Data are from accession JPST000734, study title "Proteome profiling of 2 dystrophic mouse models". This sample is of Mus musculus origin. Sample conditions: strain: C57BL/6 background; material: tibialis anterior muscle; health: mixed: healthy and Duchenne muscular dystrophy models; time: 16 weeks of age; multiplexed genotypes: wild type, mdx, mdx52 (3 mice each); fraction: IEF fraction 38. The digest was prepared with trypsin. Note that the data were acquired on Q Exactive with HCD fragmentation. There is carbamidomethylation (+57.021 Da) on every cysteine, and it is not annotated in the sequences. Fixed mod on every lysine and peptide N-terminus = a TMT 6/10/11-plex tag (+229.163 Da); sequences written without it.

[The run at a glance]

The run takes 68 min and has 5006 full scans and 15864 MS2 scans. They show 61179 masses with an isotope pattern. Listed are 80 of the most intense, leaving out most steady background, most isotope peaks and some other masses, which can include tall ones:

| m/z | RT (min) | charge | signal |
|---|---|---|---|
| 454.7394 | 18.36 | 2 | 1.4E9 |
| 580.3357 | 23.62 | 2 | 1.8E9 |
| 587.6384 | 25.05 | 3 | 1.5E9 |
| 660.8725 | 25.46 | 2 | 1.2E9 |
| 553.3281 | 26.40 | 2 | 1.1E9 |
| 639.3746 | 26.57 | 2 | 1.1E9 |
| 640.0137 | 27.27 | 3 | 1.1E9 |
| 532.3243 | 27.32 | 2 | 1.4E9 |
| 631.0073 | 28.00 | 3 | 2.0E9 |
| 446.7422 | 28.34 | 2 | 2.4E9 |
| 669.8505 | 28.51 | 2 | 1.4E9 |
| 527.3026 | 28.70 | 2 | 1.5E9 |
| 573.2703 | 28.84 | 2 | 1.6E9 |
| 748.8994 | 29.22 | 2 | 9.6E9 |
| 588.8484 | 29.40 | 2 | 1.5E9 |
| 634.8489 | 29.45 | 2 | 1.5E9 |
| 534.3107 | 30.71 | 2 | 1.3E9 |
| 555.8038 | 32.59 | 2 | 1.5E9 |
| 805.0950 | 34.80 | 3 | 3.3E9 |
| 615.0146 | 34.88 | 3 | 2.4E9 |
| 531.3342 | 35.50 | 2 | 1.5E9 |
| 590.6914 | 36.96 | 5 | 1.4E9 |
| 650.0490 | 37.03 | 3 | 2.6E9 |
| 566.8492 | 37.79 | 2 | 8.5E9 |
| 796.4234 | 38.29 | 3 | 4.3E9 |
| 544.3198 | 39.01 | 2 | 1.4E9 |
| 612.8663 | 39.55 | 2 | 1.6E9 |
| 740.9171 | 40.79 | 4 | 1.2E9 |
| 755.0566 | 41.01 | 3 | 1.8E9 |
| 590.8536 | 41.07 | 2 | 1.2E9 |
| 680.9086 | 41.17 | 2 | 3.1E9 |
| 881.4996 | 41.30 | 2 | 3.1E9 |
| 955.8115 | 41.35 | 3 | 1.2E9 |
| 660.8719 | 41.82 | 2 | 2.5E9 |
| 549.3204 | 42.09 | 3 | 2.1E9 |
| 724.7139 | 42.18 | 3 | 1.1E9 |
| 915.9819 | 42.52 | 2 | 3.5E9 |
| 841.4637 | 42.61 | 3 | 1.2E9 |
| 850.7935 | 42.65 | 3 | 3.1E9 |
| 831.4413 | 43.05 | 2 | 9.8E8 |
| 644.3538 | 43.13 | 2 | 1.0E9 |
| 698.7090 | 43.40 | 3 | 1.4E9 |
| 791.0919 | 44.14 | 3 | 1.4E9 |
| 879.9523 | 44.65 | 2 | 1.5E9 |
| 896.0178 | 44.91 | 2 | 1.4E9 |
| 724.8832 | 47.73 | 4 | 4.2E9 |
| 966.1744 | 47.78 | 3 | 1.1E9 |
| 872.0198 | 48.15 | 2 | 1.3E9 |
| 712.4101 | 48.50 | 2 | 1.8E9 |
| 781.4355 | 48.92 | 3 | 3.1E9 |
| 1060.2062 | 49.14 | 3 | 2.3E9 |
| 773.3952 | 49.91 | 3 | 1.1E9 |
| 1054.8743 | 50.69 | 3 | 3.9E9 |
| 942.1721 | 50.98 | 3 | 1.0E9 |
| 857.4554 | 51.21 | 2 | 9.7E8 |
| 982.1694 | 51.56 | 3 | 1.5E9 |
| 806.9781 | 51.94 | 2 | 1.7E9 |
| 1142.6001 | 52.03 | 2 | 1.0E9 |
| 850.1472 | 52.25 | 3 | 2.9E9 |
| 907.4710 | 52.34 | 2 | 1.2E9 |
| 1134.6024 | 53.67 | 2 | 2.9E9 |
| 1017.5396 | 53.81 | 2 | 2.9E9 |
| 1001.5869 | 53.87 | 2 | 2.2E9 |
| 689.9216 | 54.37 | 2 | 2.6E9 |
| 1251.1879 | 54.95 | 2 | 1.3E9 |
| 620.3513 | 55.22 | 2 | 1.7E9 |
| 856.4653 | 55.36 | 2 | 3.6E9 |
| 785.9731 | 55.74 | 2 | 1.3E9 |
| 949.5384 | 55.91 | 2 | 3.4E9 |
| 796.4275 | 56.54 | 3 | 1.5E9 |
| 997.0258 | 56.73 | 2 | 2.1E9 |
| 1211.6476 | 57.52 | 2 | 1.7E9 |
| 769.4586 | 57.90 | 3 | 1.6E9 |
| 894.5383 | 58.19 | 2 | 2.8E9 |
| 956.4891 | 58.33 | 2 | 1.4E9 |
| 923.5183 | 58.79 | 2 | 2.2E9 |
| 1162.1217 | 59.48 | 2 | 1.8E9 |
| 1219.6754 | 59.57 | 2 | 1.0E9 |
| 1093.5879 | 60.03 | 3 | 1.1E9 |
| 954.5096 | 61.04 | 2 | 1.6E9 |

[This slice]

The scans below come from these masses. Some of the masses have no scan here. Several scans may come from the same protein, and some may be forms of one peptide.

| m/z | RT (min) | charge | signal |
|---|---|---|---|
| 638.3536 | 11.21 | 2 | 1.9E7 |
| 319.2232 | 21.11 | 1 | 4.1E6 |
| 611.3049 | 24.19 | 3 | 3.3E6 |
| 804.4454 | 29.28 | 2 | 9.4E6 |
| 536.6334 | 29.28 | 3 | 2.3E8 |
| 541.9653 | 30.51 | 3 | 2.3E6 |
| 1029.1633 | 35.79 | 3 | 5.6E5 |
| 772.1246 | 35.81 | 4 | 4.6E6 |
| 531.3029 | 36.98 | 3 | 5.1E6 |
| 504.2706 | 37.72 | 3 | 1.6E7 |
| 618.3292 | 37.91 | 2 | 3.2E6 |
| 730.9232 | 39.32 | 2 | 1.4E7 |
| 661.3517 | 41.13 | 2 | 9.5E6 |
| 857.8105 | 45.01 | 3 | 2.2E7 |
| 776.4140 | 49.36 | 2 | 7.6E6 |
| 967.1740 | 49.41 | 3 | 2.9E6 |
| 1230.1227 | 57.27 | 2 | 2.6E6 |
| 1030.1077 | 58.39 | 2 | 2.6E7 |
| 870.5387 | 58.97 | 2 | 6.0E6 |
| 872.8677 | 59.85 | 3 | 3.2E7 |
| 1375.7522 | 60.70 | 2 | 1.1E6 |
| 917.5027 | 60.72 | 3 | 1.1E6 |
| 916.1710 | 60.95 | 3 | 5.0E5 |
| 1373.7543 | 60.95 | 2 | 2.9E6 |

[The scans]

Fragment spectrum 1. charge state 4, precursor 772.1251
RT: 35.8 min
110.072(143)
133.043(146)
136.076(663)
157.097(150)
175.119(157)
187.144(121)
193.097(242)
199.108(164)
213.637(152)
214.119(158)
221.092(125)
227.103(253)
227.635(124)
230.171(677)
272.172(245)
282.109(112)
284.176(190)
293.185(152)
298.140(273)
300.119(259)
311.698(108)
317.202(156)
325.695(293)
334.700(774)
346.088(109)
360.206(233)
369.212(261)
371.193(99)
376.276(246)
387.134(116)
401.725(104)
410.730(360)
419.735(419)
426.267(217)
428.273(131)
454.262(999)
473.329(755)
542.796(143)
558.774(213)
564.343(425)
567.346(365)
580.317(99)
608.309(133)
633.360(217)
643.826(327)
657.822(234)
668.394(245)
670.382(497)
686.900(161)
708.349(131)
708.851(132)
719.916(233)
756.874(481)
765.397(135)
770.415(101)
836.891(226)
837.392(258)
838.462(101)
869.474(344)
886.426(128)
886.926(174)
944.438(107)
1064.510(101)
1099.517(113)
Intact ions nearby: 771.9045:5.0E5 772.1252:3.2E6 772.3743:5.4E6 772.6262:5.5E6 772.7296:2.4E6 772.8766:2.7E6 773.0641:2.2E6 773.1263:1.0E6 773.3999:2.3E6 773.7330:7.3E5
Matches:
1) SHLTSTLDDDVCPEAVGSGEAASERPR, probability 0.99
From: Proline rich basic protein 1 (Prob1, A0A087WR45)
Explained peaks: 175.119 y1 | 272.172 y2 | 428.273 y3 | 558.774 y11²⁺ | 608.309 y12²⁺ | 643.826 y13²⁺ | 708.349 y14²⁺ | 756.874 y15²⁺ | 836.891 y16²⁺ | 886.426 y17²⁺ | 317.202 b1 | 454.262 b2 | 227.635 b2²⁺ | 567.346 b3 | 284.176 b3²⁺ | 668.394 b4 | 334.700 b4²⁺ | 542.796 b8²⁺ | 657.822 b10²⁺ | 1099.517 y11-NH3 | 325.695 b4-H2O²⁺ | 369.212 b5-H2O²⁺ | 838.462 b6-H2O | 419.735 b6-H2O²⁺ | 426.267 a2 | 157.097 int. VG | 199.108 int. PE-CO | 227.103 int. PE | 298.140 int. PEA | 346.088 int. DDD | 387.134 int. CPE | 110.072 imm(H) | 133.043 imm(C(cam)) | 230.171 intact tag | 708.851 y14²⁺ isotope | 837.392 y16²⁺ isotope | 886.926 y17²⁺ isotope

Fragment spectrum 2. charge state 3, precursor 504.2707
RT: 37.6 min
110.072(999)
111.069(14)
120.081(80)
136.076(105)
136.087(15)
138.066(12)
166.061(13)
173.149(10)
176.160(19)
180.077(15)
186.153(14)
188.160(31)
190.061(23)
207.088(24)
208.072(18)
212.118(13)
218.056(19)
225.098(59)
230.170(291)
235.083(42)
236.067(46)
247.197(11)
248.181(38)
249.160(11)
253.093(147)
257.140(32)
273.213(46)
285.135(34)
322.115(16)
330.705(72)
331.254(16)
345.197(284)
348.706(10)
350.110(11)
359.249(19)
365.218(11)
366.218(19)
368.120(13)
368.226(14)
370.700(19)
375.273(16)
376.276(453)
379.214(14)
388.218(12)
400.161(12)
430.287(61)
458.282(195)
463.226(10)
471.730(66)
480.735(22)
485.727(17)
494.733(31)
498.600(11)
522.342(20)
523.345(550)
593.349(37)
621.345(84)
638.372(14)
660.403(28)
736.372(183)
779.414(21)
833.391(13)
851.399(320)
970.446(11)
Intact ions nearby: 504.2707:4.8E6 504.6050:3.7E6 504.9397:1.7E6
Matches:
1) DLYDDHFK, probability 0.99
From: E3 ubiquitin-protein ligase HECTD1 (Hectd1, Q69ZR2)
Explained peaks: 376.276 y1 | 523.345 y2 | 660.403 y3 | 330.705 y3²⁺ | 388.218 y4²⁺ | 345.197 b1 | 458.282 b2 | 621.345 b3 | 736.372 b4 | 851.399 b5 | 494.733 b6²⁺ | 359.249 y1-NH3 | 379.214 y4-H2O²⁺ | 833.391 b5-H2O | 970.446 b6-H2O | 485.727 b6-H2O²⁺ | 430.287 a2 | 593.349 a3 | 225.098 int. DH-CO | 253.093 int. DH | 257.140 int. HF-CO | 285.135 int. HF | 368.120 int. DDH | 400.161 int. DHF | 110.072 imm(H) | 120.081 imm(F) | 136.076 imm(Y) | 230.170 intact tag

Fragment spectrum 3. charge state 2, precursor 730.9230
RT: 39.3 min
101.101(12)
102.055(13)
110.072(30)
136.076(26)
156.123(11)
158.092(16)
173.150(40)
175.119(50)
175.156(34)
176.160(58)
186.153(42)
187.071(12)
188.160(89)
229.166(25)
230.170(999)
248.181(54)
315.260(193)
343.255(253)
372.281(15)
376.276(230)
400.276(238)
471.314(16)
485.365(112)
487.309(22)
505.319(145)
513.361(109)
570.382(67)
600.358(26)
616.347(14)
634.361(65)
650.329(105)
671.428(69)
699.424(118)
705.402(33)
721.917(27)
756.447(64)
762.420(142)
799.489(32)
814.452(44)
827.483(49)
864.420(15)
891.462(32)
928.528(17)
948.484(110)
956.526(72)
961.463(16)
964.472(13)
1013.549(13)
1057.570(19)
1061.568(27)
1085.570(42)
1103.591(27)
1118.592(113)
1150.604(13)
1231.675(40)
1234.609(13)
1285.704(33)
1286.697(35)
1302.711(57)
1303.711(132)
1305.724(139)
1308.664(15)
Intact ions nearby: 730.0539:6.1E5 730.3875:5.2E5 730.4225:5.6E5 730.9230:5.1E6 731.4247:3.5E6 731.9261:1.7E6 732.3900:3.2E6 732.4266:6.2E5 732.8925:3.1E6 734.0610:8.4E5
Matches:
1) LGLGEGAEEK, probability 0.99
From: Regulator of chromosome condensation (Rcc1, Q8VE37)
Explained peaks: 376.276 y1 | 505.319 y2 | 634.361 y3 | 705.402 y4 | 762.420 y5 | 891.462 y6 | 948.484 y7 | 1061.568 y8 | 1118.592 y9 | 343.255 b1 | 400.276 b2 | 513.361 b3 | 570.382 b4 | 699.424 b5 | 756.447 b6 | 827.483 b7 | 956.526 b8 | 1085.570 b9 | 487.309 y2-H2O | 616.347 y3-H2O | 315.260 a1 | 372.281 a2 | 485.365 a3 | 671.428 a5 | 799.489 a7 | 928.528 a8 | 1057.570 a9 | 721.917 precursor-H2O²⁺ | 187.071 int. GE | 102.055 imm(E) | 230.170 intact tag

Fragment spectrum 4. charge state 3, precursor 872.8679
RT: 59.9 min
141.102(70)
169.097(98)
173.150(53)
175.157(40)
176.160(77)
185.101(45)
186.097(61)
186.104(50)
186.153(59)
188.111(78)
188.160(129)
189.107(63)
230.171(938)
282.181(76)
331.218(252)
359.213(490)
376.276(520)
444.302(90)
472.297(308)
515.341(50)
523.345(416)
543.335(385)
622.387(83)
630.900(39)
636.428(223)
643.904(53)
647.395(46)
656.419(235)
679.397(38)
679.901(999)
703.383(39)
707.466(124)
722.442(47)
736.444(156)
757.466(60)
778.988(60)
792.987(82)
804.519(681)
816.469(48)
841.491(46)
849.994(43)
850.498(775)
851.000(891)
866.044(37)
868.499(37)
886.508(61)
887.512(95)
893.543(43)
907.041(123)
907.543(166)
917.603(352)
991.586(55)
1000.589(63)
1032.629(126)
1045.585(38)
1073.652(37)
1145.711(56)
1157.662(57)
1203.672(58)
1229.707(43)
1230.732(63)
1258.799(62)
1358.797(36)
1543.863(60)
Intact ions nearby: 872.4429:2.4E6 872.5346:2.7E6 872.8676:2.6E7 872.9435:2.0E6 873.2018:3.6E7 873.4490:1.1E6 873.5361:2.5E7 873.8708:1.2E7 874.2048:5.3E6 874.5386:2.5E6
Matches:
1) ELALTEKDIIDLPALFK, probability 0.99
From: Protein-arginine deiminase type-2 (Padi2, Q08642)
Explained peaks: 376.276 y1 | 523.345 y2 | 636.428 y3 | 707.466 y4 | 804.519 y5 | 917.603 y6 | 1032.629 y7 | 1145.711 y8 | 1258.799 y9 | 866.044 y11²⁺ | 359.213 b1 | 472.297 b2 | 543.335 b3 | 656.419 b4 | 757.466 b5 | 886.508 b6 | 622.387 b7²⁺ | 1358.797 b8 | 679.901 b8²⁺ | 736.444 b9²⁺ | 792.987 b10²⁺ | 850.498 b11²⁺ | 907.041 b12²⁺ | 868.499 b6-H2O | 841.491 b11-H2O²⁺ | 331.218 a1 | 444.302 a2 | 515.341 a3 | 141.102 int. PA-CO | 169.097 int. PA | 282.181 int. LPA | 703.383 int. TEKD | 230.171 intact tag | 851.000 b11²⁺ isotope | 907.543 b12²⁺ isotope

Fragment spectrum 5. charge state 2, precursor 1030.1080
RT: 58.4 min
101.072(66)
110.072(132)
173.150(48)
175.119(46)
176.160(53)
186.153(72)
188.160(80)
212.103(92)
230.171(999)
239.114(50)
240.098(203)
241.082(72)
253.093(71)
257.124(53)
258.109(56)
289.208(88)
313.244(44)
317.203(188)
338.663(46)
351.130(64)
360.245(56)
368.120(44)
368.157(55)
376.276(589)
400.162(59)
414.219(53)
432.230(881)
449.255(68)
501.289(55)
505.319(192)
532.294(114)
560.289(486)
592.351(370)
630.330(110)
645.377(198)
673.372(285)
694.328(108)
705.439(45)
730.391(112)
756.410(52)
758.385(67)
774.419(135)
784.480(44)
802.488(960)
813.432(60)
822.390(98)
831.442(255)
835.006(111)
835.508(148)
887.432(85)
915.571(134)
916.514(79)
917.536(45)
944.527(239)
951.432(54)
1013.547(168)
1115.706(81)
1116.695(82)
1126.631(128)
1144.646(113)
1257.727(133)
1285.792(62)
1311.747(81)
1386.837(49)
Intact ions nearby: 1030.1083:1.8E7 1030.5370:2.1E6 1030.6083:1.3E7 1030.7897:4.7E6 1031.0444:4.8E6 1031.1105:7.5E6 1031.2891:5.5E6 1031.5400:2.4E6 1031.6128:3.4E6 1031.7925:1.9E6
Matches:
1) SDQLTGLSLLPLSEK, probability 0.99
From: Plectin (Plec, Q9QXS1)
Explained peaks: 376.276 y1 | 505.319 y2 | 592.351 y3 | 705.439 y4 | 802.488 y5 | 915.571 y6 | 1285.792 y10 | 1386.837 y11 | 317.203 b1 | 432.230 b2 | 560.289 b3 | 673.372 b4 | 774.419 b5 | 831.442 b6 | 944.527 b7 | 1144.646 b9 | 1257.727 b10 | 784.480 y5-H2O | 414.219 b2-H2O | 756.410 b5-H2O | 813.432 b6-H2O | 1013.547 b8-H2O | 1126.631 b9-H2O | 289.208 a1 | 532.294 a3 | 645.377 a4 | 101.072 imm(Q) | 230.171 intact tag

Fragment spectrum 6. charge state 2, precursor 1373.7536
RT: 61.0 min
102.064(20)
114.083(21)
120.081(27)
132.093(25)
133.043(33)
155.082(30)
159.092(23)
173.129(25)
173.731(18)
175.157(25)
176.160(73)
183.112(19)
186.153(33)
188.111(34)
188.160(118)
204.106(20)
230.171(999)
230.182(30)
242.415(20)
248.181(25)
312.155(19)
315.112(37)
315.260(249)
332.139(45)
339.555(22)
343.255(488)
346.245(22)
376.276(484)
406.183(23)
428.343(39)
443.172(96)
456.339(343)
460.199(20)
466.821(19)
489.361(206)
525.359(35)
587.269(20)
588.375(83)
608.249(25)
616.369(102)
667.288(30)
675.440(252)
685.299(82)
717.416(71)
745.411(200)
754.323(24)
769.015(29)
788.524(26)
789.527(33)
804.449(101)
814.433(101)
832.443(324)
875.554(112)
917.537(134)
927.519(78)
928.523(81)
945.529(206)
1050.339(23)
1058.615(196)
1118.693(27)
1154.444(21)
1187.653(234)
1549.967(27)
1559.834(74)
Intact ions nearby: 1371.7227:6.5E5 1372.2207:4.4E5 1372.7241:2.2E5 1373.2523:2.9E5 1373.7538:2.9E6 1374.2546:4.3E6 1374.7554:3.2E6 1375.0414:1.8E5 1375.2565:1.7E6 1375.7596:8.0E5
Matches:
1) LLCESLLEPGCQLESLWIK, probability 0.99
From: Ribonuclease inhibitor (Rnh1, Q91VI7)
Explained peaks: 376.276 y1 | 489.361 y2 | 675.440 y3 | 788.524 y4 | 875.554 y5 | 1559.834 y11 | 343.255 b1 | 456.339 b2 | 616.369 b3 | 745.411 b4 | 832.443 b5 | 945.529 b6 | 1058.615 b7 | 1187.653 b8 | 814.433 b5-H2O | 927.519 b6-H2O | 315.260 a1 | 428.343 a2 | 588.375 a3 | 717.416 a4 | 804.449 a5 | 917.537 a6 | 155.082 int. PG | 315.112 int. PGC | 443.172 int. PGCQ | 685.299 int. PGCQLE | 133.043 imm(C(cam)) | 159.092 imm(W) | 230.171 intact tag | 928.523 b6-H2O isotope

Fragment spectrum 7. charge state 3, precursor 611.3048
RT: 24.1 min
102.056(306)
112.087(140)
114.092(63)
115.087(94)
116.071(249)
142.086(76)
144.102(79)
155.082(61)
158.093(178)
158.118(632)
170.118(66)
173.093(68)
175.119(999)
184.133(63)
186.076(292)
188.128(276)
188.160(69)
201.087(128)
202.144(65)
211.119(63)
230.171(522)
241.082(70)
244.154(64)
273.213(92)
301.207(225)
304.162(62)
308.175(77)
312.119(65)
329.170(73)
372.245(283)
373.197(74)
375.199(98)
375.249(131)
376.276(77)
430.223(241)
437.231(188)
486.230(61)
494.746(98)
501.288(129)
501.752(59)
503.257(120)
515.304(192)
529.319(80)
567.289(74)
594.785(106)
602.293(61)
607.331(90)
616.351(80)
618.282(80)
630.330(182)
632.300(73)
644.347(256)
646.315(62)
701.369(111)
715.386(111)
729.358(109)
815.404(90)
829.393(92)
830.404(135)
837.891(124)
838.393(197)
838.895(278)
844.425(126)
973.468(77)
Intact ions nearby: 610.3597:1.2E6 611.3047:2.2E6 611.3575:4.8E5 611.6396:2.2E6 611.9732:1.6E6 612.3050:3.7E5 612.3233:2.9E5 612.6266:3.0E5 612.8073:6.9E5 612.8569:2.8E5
Matches:
1) AAEE[Methyl]AEEAREQAER, probability 0.40
2) AAE[Methyl]EAEEAREQAER, probability 0.40
3) AAEEAE[Methyl]EAREQAER, probability 0.05
Same sequence; the site is what is uncertain.
From: Plectin (Plec, Q9QXS1)
Explained peaks for the leading candidate: 175.119 y1 | 304.162 y2 | 375.199 y3 | 503.257 y4 | 632.300 y5 | 430.223 y7²⁺ | 494.746 y8²⁺ | 594.785 y10²⁺ | 301.207 b1 | 372.245 b2 | 501.288 b3 | 644.347 b4 | 715.386 b5 | 844.425 b6 | 973.468 b7 | 729.358 b11²⁺ | 829.393 b13²⁺ | 158.093 y1-NH3 | 486.230 y4-NH3 | 273.213 a1 | 616.351 a4 | 102.056 imm(E) | 112.087 imm(R-NH3) | 230.171 intact tag

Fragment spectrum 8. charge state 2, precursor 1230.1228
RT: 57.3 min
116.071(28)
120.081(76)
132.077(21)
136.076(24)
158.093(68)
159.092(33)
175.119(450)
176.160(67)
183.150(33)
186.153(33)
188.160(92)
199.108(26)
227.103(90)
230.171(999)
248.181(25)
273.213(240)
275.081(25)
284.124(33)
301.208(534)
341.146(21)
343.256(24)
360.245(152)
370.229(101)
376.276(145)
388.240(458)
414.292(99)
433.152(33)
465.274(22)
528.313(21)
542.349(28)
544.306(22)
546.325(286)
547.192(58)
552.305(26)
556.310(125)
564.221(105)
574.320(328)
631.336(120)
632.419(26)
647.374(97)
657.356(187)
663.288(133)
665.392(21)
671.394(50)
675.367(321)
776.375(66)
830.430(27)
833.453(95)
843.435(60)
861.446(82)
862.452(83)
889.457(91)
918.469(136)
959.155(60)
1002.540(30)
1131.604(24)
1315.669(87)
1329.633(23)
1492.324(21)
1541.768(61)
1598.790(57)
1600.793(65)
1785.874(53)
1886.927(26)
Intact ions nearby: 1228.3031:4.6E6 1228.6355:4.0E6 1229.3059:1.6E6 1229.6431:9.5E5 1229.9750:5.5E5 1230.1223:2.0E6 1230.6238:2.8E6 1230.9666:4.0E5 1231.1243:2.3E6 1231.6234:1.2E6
Matches:
1) ASWTWGPEGQGAILLVNCDR, probability 0.99
From: Protein-arginine deiminase type-2 (Padi2, Q08642)
Explained peaks: 175.119 y1 | 564.221 y4 | 663.288 y5 | 776.375 y6 | 889.457 y7 | 1002.540 y8 | 1315.669 y12 | 1541.768 y14 | 1598.790 y15 | 301.208 b1 | 388.240 b2 | 574.320 b3 | 675.367 b4 | 861.446 b5 | 918.469 b6 | 1329.633 b10 | 158.093 y1-NH3 | 433.152 y3-NH3 | 547.192 y4-NH3 | 370.229 b2-H2O | 556.310 b3-H2O | 657.356 b4-H2O | 843.435 b5-H2O | 273.213 a1 | 360.245 a2 | 546.325 a3 | 647.374 a4 | 833.453 a5 | 199.108 int. PE-CO | 227.103 int. PE | 275.081 int. NC | 284.124 int. GPE | 341.146 int. GPEG | 159.092 imm(W) | 230.171 intact tag | 862.452 b5 isotope

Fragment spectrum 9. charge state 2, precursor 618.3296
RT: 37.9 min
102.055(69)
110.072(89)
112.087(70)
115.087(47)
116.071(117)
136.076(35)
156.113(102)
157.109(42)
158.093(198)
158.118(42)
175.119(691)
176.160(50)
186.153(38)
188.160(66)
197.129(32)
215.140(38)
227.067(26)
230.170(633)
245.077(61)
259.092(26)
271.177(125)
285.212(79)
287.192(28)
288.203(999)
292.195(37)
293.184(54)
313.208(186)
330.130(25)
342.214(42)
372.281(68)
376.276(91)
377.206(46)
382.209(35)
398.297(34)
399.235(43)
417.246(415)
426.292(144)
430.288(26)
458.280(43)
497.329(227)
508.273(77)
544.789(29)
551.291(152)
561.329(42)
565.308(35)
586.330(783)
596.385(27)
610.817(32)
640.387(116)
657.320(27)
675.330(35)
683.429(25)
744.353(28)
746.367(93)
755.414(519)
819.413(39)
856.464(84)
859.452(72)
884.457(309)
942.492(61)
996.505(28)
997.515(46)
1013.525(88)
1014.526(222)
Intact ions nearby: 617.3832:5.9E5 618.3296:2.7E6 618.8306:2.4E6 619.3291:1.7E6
Matches:
1) M[Oxidation]LAE[Methyl]DELR, probability 0.70
2) M[Oxidation]LAED[Methyl]ELR, probability 0.15
Same sequence; the site is what is uncertain.
From: ADP-ribosylation factor 1 (Arf1, P84078) (or a close relative)
Explained peaks for the leading candidate: 175.119 y1 | 288.203 y2 | 417.246 y3 | 675.330 y5 | 746.367 y6 | 859.452 y7 | 377.206 b1 | 561.329 b3 | 819.413 b5 | 157.109 y1-H2O | 158.093 y1-NH3 | 271.177 y2-NH3 | 399.235 y3-H2O | 657.320 y5-H2O | 426.292 b2-CH4SO | 497.329 b3-CH4SO | 640.387 b4-CH4SO | 755.414 b5-CH4SO | 884.457 b6-CH4SO | 586.330 precursor-CH4SO²⁺ | 330.130 int. AE[Methyl]D | 102.055 imm(E) | 112.087 imm(R-NH3) | 230.170 intact tag

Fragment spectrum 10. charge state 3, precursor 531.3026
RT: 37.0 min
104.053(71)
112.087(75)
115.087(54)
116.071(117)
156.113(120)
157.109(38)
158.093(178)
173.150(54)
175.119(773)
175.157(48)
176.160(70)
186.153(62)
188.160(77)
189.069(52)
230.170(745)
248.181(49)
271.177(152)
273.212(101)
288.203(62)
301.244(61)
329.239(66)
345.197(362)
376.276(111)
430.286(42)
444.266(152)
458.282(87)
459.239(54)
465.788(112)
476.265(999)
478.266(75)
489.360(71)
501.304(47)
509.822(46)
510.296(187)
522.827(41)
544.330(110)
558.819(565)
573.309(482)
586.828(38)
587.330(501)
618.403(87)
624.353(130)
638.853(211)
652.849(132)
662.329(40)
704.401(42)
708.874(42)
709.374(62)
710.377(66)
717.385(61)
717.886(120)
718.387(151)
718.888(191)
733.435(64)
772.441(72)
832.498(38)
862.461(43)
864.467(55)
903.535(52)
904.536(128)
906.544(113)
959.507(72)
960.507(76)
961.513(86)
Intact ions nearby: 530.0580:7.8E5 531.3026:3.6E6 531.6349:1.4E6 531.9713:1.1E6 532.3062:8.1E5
Matches:
1) DLDKADGMIR, probability 0.99
From: Plectin (Plec, Q9QXS1)
Explained peaks: 175.119 y1 | 288.203 y2 | 476.265 y4 | 662.329 y6 | 510.296 y7²⁺ | 624.353 y9²⁺ | 345.197 b1 | 458.282 b2 | 573.309 b3 | 465.788 b4²⁺ | 501.304 b5²⁺ | 558.819 b6²⁺ | 587.330 b7²⁺ | 652.849 b8²⁺ | 157.109 y1-H2O | 158.093 y1-NH3 | 271.177 y2-NH3 | 459.239 y4-NH3 | 430.286 a2 | 189.069 int. GM | 544.330 int. DKA | 104.053 imm(M) | 112.087 imm(R-NH3) | 230.170 intact tag

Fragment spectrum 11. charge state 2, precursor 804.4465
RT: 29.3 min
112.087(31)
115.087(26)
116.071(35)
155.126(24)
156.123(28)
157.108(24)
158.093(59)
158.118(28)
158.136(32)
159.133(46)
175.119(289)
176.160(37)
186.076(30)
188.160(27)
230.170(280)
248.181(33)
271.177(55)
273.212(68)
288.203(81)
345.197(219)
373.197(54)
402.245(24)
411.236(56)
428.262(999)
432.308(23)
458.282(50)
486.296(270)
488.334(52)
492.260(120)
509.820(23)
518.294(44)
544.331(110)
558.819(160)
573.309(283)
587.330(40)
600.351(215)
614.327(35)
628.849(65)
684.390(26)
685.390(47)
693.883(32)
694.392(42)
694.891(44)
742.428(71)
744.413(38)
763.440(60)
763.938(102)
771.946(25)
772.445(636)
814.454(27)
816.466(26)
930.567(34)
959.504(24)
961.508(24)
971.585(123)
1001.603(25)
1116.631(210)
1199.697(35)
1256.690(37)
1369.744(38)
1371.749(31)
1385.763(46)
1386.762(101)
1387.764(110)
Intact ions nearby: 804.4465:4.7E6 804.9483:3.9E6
Compared with scan 10, this peptide measures about 15.99 Da heavier. Recurring here: that scan's b1, b2, b3, b6²⁺, b7²⁺, y1 and y2. Shifted by that mass, divided by the ion's charge: scan 10's y4 to 492.260, y7²⁺ to 518.294.
Matches:
1) DLDKADGM[Oxidation]IR, probability 0.99
From: Plectin (Plec, Q9QXS1)
Explained peaks: 175.119 y1 | 288.203 y2 | 492.260 y4 | 518.294 y7²⁺ | 345.197 b1 | 458.282 b2 | 573.309 b3 | 930.567 b4 | 1001.603 b5 | 1116.631 b6 | 558.819 b6²⁺ | 587.330 b7²⁺ | 157.108 y1-H2O | 158.093 y1-NH3 | 271.177 y2-NH3 | 428.262 y4-CH4SO | 614.327 y6-CH4SO | 971.585 y7-CH4SO | 486.296 y7-CH4SO²⁺ | 1199.697 y9-CH4SO | 1256.690 b8-CH4SO | 772.445 precursor-CH4SO²⁺ | 544.331 int. DKA | 112.087 imm(R-NH3) | 230.170 intact tag

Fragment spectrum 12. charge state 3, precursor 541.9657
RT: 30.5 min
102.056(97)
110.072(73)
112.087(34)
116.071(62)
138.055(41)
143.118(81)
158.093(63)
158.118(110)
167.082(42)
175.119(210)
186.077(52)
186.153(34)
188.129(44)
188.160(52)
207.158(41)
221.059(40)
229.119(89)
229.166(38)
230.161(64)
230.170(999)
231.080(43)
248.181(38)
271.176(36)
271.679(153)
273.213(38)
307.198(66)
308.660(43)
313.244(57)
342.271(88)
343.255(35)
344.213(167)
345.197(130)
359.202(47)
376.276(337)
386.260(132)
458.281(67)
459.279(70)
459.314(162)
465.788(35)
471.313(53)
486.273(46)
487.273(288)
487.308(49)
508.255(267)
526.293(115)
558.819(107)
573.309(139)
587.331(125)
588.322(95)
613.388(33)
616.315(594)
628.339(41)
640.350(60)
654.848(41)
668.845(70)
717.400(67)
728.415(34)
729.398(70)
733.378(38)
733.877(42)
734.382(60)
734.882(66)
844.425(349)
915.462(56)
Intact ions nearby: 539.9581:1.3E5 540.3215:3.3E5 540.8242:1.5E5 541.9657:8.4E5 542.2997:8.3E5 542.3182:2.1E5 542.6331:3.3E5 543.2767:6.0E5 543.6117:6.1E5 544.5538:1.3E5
Relative to scan 10, the neutral mass is about 31.99 Da heavier. The peaks in common include scan 10's b1, b2, b3, b4²⁺, b6²⁺, b7²⁺ and y1. Shifted by that mass, divided by the ion's charge: scan 10's b8²⁺ to 668.845, y4 to 508.255, y7²⁺ to 526.293, y9²⁺ to 640.350.
Matches:
1) DLDKADGM[Dioxidation]IR, probability 0.90
From: Plectin (Plec, Q9QXS1)
Explained peaks: 175.119 y1 | 508.255 y4 | 526.293 y7²⁺ | 640.350 y9²⁺ | 345.197 b1 | 458.281 b2 | 573.309 b3 | 465.788 b4²⁺ | 558.819 b6²⁺ | 587.331 b7²⁺ | 668.845 b8²⁺ | 158.093 y1-NH3 | 271.176 y2-NH3 | 112.087 imm(R-NH3) | 230.170 intact tag

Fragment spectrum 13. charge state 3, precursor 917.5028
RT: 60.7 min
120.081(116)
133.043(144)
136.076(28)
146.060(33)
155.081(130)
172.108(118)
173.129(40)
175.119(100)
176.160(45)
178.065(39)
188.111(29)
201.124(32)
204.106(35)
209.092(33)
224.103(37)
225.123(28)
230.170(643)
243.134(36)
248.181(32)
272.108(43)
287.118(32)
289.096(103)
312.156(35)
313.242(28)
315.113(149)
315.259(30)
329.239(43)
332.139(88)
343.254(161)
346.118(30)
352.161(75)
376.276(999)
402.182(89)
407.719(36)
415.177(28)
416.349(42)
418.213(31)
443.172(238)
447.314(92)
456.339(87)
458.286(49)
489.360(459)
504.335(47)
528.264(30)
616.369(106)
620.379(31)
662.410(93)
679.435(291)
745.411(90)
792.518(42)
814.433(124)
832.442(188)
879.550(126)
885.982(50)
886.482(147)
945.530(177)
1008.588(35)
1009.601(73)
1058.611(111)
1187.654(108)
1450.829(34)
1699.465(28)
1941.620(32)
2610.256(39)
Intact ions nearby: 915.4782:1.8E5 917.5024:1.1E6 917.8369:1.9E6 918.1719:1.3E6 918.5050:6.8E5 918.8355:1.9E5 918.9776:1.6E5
Relative to scan 6, this peptide measures about 3.99 Da heavier. Recurring here: that scan's b3, b4, b5, b6, b7, b8, y1 and y2. Shifted by that mass: that scan's y3 to 679.435, y4 to 792.518, y5 to 879.550.
Matches:
1) LLCESLLEPGCQLESLW[Trp->Kynurenin]IK, probability 0.90
From: Ribonuclease inhibitor (Rnh1, Q91VI7)
Explained peaks: 376.276 y1 | 489.360 y2 | 679.435 y3 | 792.518 y4 | 879.550 y5 | 1008.588 y6 | 343.254 b1 | 456.339 b2 | 616.369 b3 | 745.411 b4 | 832.442 b5 | 945.530 b6 | 1058.611 b7 | 1187.654 b8 | 662.410 y3-NH3 | 814.433 b5-H2O | 315.259 a1 | 155.081 int. PG | 173.129 int. SL-CO | 201.124 int. SL | 225.123 int. LE-H2O | 243.134 int. LE | 289.096 int. CQ | 315.113 int. PGC | 346.118 int. GCQ | 402.182 int. CQL | 443.172 int. PGCQ | 133.043 imm(C(cam)) | 230.170 intact tag

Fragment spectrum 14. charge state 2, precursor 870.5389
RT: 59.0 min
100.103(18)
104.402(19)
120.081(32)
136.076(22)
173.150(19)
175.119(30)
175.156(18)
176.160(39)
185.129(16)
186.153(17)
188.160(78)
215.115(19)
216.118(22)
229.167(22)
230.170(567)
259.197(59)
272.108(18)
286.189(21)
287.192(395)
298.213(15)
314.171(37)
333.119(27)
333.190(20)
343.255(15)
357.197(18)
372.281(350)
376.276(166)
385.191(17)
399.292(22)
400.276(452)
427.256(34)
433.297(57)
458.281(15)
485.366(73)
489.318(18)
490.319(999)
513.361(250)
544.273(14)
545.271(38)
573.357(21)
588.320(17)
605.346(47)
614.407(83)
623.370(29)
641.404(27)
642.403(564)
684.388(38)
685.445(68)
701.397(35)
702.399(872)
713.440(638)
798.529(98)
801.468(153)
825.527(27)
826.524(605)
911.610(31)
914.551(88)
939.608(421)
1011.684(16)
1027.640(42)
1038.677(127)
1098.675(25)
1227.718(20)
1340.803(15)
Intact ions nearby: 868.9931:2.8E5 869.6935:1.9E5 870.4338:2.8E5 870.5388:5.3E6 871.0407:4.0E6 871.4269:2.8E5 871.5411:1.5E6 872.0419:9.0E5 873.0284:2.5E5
Matches:
1) GIIEALLVPDGGK, probability 0.99
From: Dihydrolipoyllysine-residue succinyltransferase component of 2-oxoglutarate dehydrogenase complex, mitochondrial (Dlst, Q9D2G2)
Explained peaks: 376.276 y1 | 433.297 y2 | 490.319 y3 | 605.346 y4 | 702.399 y5 | 801.468 y6 | 914.551 y7 | 1027.640 y8 | 1098.675 y9 | 1227.718 y10 | 1340.803 y11 | 287.192 b1 | 400.276 b2 | 513.361 b3 | 642.403 b4 | 713.440 b5 | 826.524 b6 | 939.608 b7 | 1038.677 b8 | 588.320 y4-NH3 | 684.388 y5-H2O | 259.197 a1 | 372.281 a2 | 485.366 a3 | 614.407 a4 | 685.445 a5 | 798.529 a6 | 911.610 a7 | 185.129 int. AL | 298.213 int. ALL | 314.171 int. IEA | 427.256 int. IIEA | 230.170 intact tag

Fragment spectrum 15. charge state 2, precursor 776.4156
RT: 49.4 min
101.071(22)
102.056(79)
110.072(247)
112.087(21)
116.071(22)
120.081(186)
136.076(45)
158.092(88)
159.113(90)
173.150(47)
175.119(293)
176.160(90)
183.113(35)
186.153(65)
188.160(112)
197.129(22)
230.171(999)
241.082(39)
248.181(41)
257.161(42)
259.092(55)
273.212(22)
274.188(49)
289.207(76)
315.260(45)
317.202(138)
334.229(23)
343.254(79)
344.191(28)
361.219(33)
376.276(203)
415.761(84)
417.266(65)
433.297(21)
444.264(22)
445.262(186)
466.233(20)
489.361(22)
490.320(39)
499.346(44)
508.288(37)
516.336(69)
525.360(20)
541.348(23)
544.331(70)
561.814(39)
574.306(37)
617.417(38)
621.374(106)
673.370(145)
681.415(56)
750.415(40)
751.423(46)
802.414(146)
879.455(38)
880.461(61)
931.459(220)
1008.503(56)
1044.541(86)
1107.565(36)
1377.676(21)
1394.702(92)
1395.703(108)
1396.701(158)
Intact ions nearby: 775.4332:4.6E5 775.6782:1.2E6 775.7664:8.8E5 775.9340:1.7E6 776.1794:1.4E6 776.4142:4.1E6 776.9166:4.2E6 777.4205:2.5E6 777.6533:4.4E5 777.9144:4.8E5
Matches:
1) SQVEEELFSVR, probability 0.99
From: Plectin (Plec, Q9QXS1)
Explained peaks: 175.119 y1 | 274.188 y2 | 361.219 y3 | 508.288 y4 | 621.374 y5 | 750.415 y6 | 879.455 y7 | 1008.503 y8 | 1107.565 y9 | 317.202 b1 | 445.262 b2 | 544.331 b3 | 673.370 b4 | 802.414 b5 | 931.459 b6 | 1044.541 b7 | 158.092 y1-NH3 | 257.161 y2-NH3 | 344.191 y3-NH3 | 289.207 a1 | 417.266 a2 | 516.336 a3 | 101.071 imm(Q) | 102.056 imm(E) | 112.087 imm(R-NH3) | 120.081 imm(F) | 230.171 intact tag

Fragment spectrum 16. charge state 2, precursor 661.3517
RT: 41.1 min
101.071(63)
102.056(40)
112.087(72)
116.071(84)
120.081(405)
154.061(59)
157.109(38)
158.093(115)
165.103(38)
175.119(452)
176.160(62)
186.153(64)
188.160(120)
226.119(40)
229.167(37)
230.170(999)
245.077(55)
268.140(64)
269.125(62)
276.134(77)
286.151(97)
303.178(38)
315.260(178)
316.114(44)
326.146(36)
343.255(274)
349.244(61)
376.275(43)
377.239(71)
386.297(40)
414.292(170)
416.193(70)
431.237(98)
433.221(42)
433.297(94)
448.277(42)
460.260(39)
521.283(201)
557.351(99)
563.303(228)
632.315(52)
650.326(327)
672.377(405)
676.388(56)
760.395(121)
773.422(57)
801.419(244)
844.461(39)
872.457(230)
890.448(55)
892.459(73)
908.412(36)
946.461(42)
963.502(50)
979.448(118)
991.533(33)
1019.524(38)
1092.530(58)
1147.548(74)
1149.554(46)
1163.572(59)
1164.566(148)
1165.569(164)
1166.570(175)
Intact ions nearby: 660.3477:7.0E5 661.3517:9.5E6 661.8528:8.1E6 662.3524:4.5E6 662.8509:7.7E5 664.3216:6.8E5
Matches:
1) LAE[Methyl]DEAFQR, probability 0.90
From: Plectin (Plec, Q9QXS1)
Explained peaks: 175.119 y1 | 303.178 y2 | 521.283 y4 | 650.326 y5 | 908.412 y7 | 979.448 y8 | 343.255 b1 | 414.292 b2 | 557.351 b3 | 672.377 b4 | 801.419 b5 | 872.457 b6 | 1019.524 b7 | 157.109 y1-H2O | 158.093 y1-NH3 | 286.151 y2-NH3 | 433.221 y3-NH3 | 632.315 y5-H2O | 315.260 a1 | 386.297 a2 | 773.422 a5 | 844.461 a6 | 991.533 a7 | 245.077 int. DE | 276.134 int. FQ | 316.114 int. DEA | 101.071 imm(Q) | 102.056 imm(E) | 112.087 imm(R-NH3) | 120.081 imm(F) | 230.170 intact tag

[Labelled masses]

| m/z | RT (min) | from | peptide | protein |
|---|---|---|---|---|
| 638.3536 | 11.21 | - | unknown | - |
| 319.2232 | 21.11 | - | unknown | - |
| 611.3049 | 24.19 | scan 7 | AAEE[Methyl]AEEAREQAER (site uncertain) | Plec |
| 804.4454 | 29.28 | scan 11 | DLDKADGM[Oxidation]IR | Plec |
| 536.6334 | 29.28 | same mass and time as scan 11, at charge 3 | DLDKADGM[Oxidation]IR | Plec |
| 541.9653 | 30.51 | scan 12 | DLDKADGM[Dioxidation]IR | Plec |
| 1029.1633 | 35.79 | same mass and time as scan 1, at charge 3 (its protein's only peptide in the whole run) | SHLTSTLDDDVCPEAVGSGEAASERPR | Prob1 (rests on one peptide) |
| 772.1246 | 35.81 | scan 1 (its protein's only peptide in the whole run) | SHLTSTLDDDVCPEAVGSGEAASERPR | Prob1 (rests on one peptide) |
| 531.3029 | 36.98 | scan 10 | DLDKADGMIR | Plec |
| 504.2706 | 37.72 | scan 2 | DLYDDHFK | Hectd1 |
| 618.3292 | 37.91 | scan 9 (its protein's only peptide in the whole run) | M[Oxidation]LAE[Methyl]DELR (site uncertain) | Arf1 (or a close relative) (rests on one peptide) |
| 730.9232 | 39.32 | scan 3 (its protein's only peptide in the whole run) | LGLGEGAEEK | Rcc1 (rests on one peptide) |
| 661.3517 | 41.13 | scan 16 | LAE[Methyl]DEAFQR | Plec |
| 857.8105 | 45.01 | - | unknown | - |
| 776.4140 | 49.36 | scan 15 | SQVEEELFSVR | Plec |
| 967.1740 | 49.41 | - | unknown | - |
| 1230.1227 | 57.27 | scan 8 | ASWTWGPEGQGAILLVNCDR | Padi2 |
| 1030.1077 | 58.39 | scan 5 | SDQLTGLSLLPLSEK | Plec |
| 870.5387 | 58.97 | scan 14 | GIIEALLVPDGGK | Dlst |
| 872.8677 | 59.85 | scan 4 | ELALTEKDIIDLPALFK | Padi2 |
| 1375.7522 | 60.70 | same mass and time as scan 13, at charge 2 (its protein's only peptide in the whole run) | LLCESLLEPGCQLESLW[Trp->Kynurenin]IK | Rnh1 (rests on one peptide) |
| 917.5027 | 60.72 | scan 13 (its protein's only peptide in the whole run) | LLCESLLEPGCQLESLW[Trp->Kynurenin]IK | Rnh1 (rests on one peptide) |
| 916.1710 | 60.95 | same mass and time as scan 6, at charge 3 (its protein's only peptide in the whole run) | LLCESLLEPGCQLESLWIK | Rnh1 (rests on one peptide) |
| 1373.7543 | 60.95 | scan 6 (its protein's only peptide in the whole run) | LLCESLLEPGCQLESLWIK | Rnh1 (rests on one peptide) |

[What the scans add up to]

- Scans 4 and 8: 2 peptides of Protein-arginine deiminase type-2 (Padi2, Q08642). These scans cover residues 146-165 and 566-582 of its 673 residues.
- Scans 5, 7, 10, 11, 12, 15 and 16: 5 peptides of Plectin (Plec, Q9QXS1). These scans cover residues 589-598, 2014-2022, 2234-2247, 2369-2379 and 3345-3359 of its 4691 residues.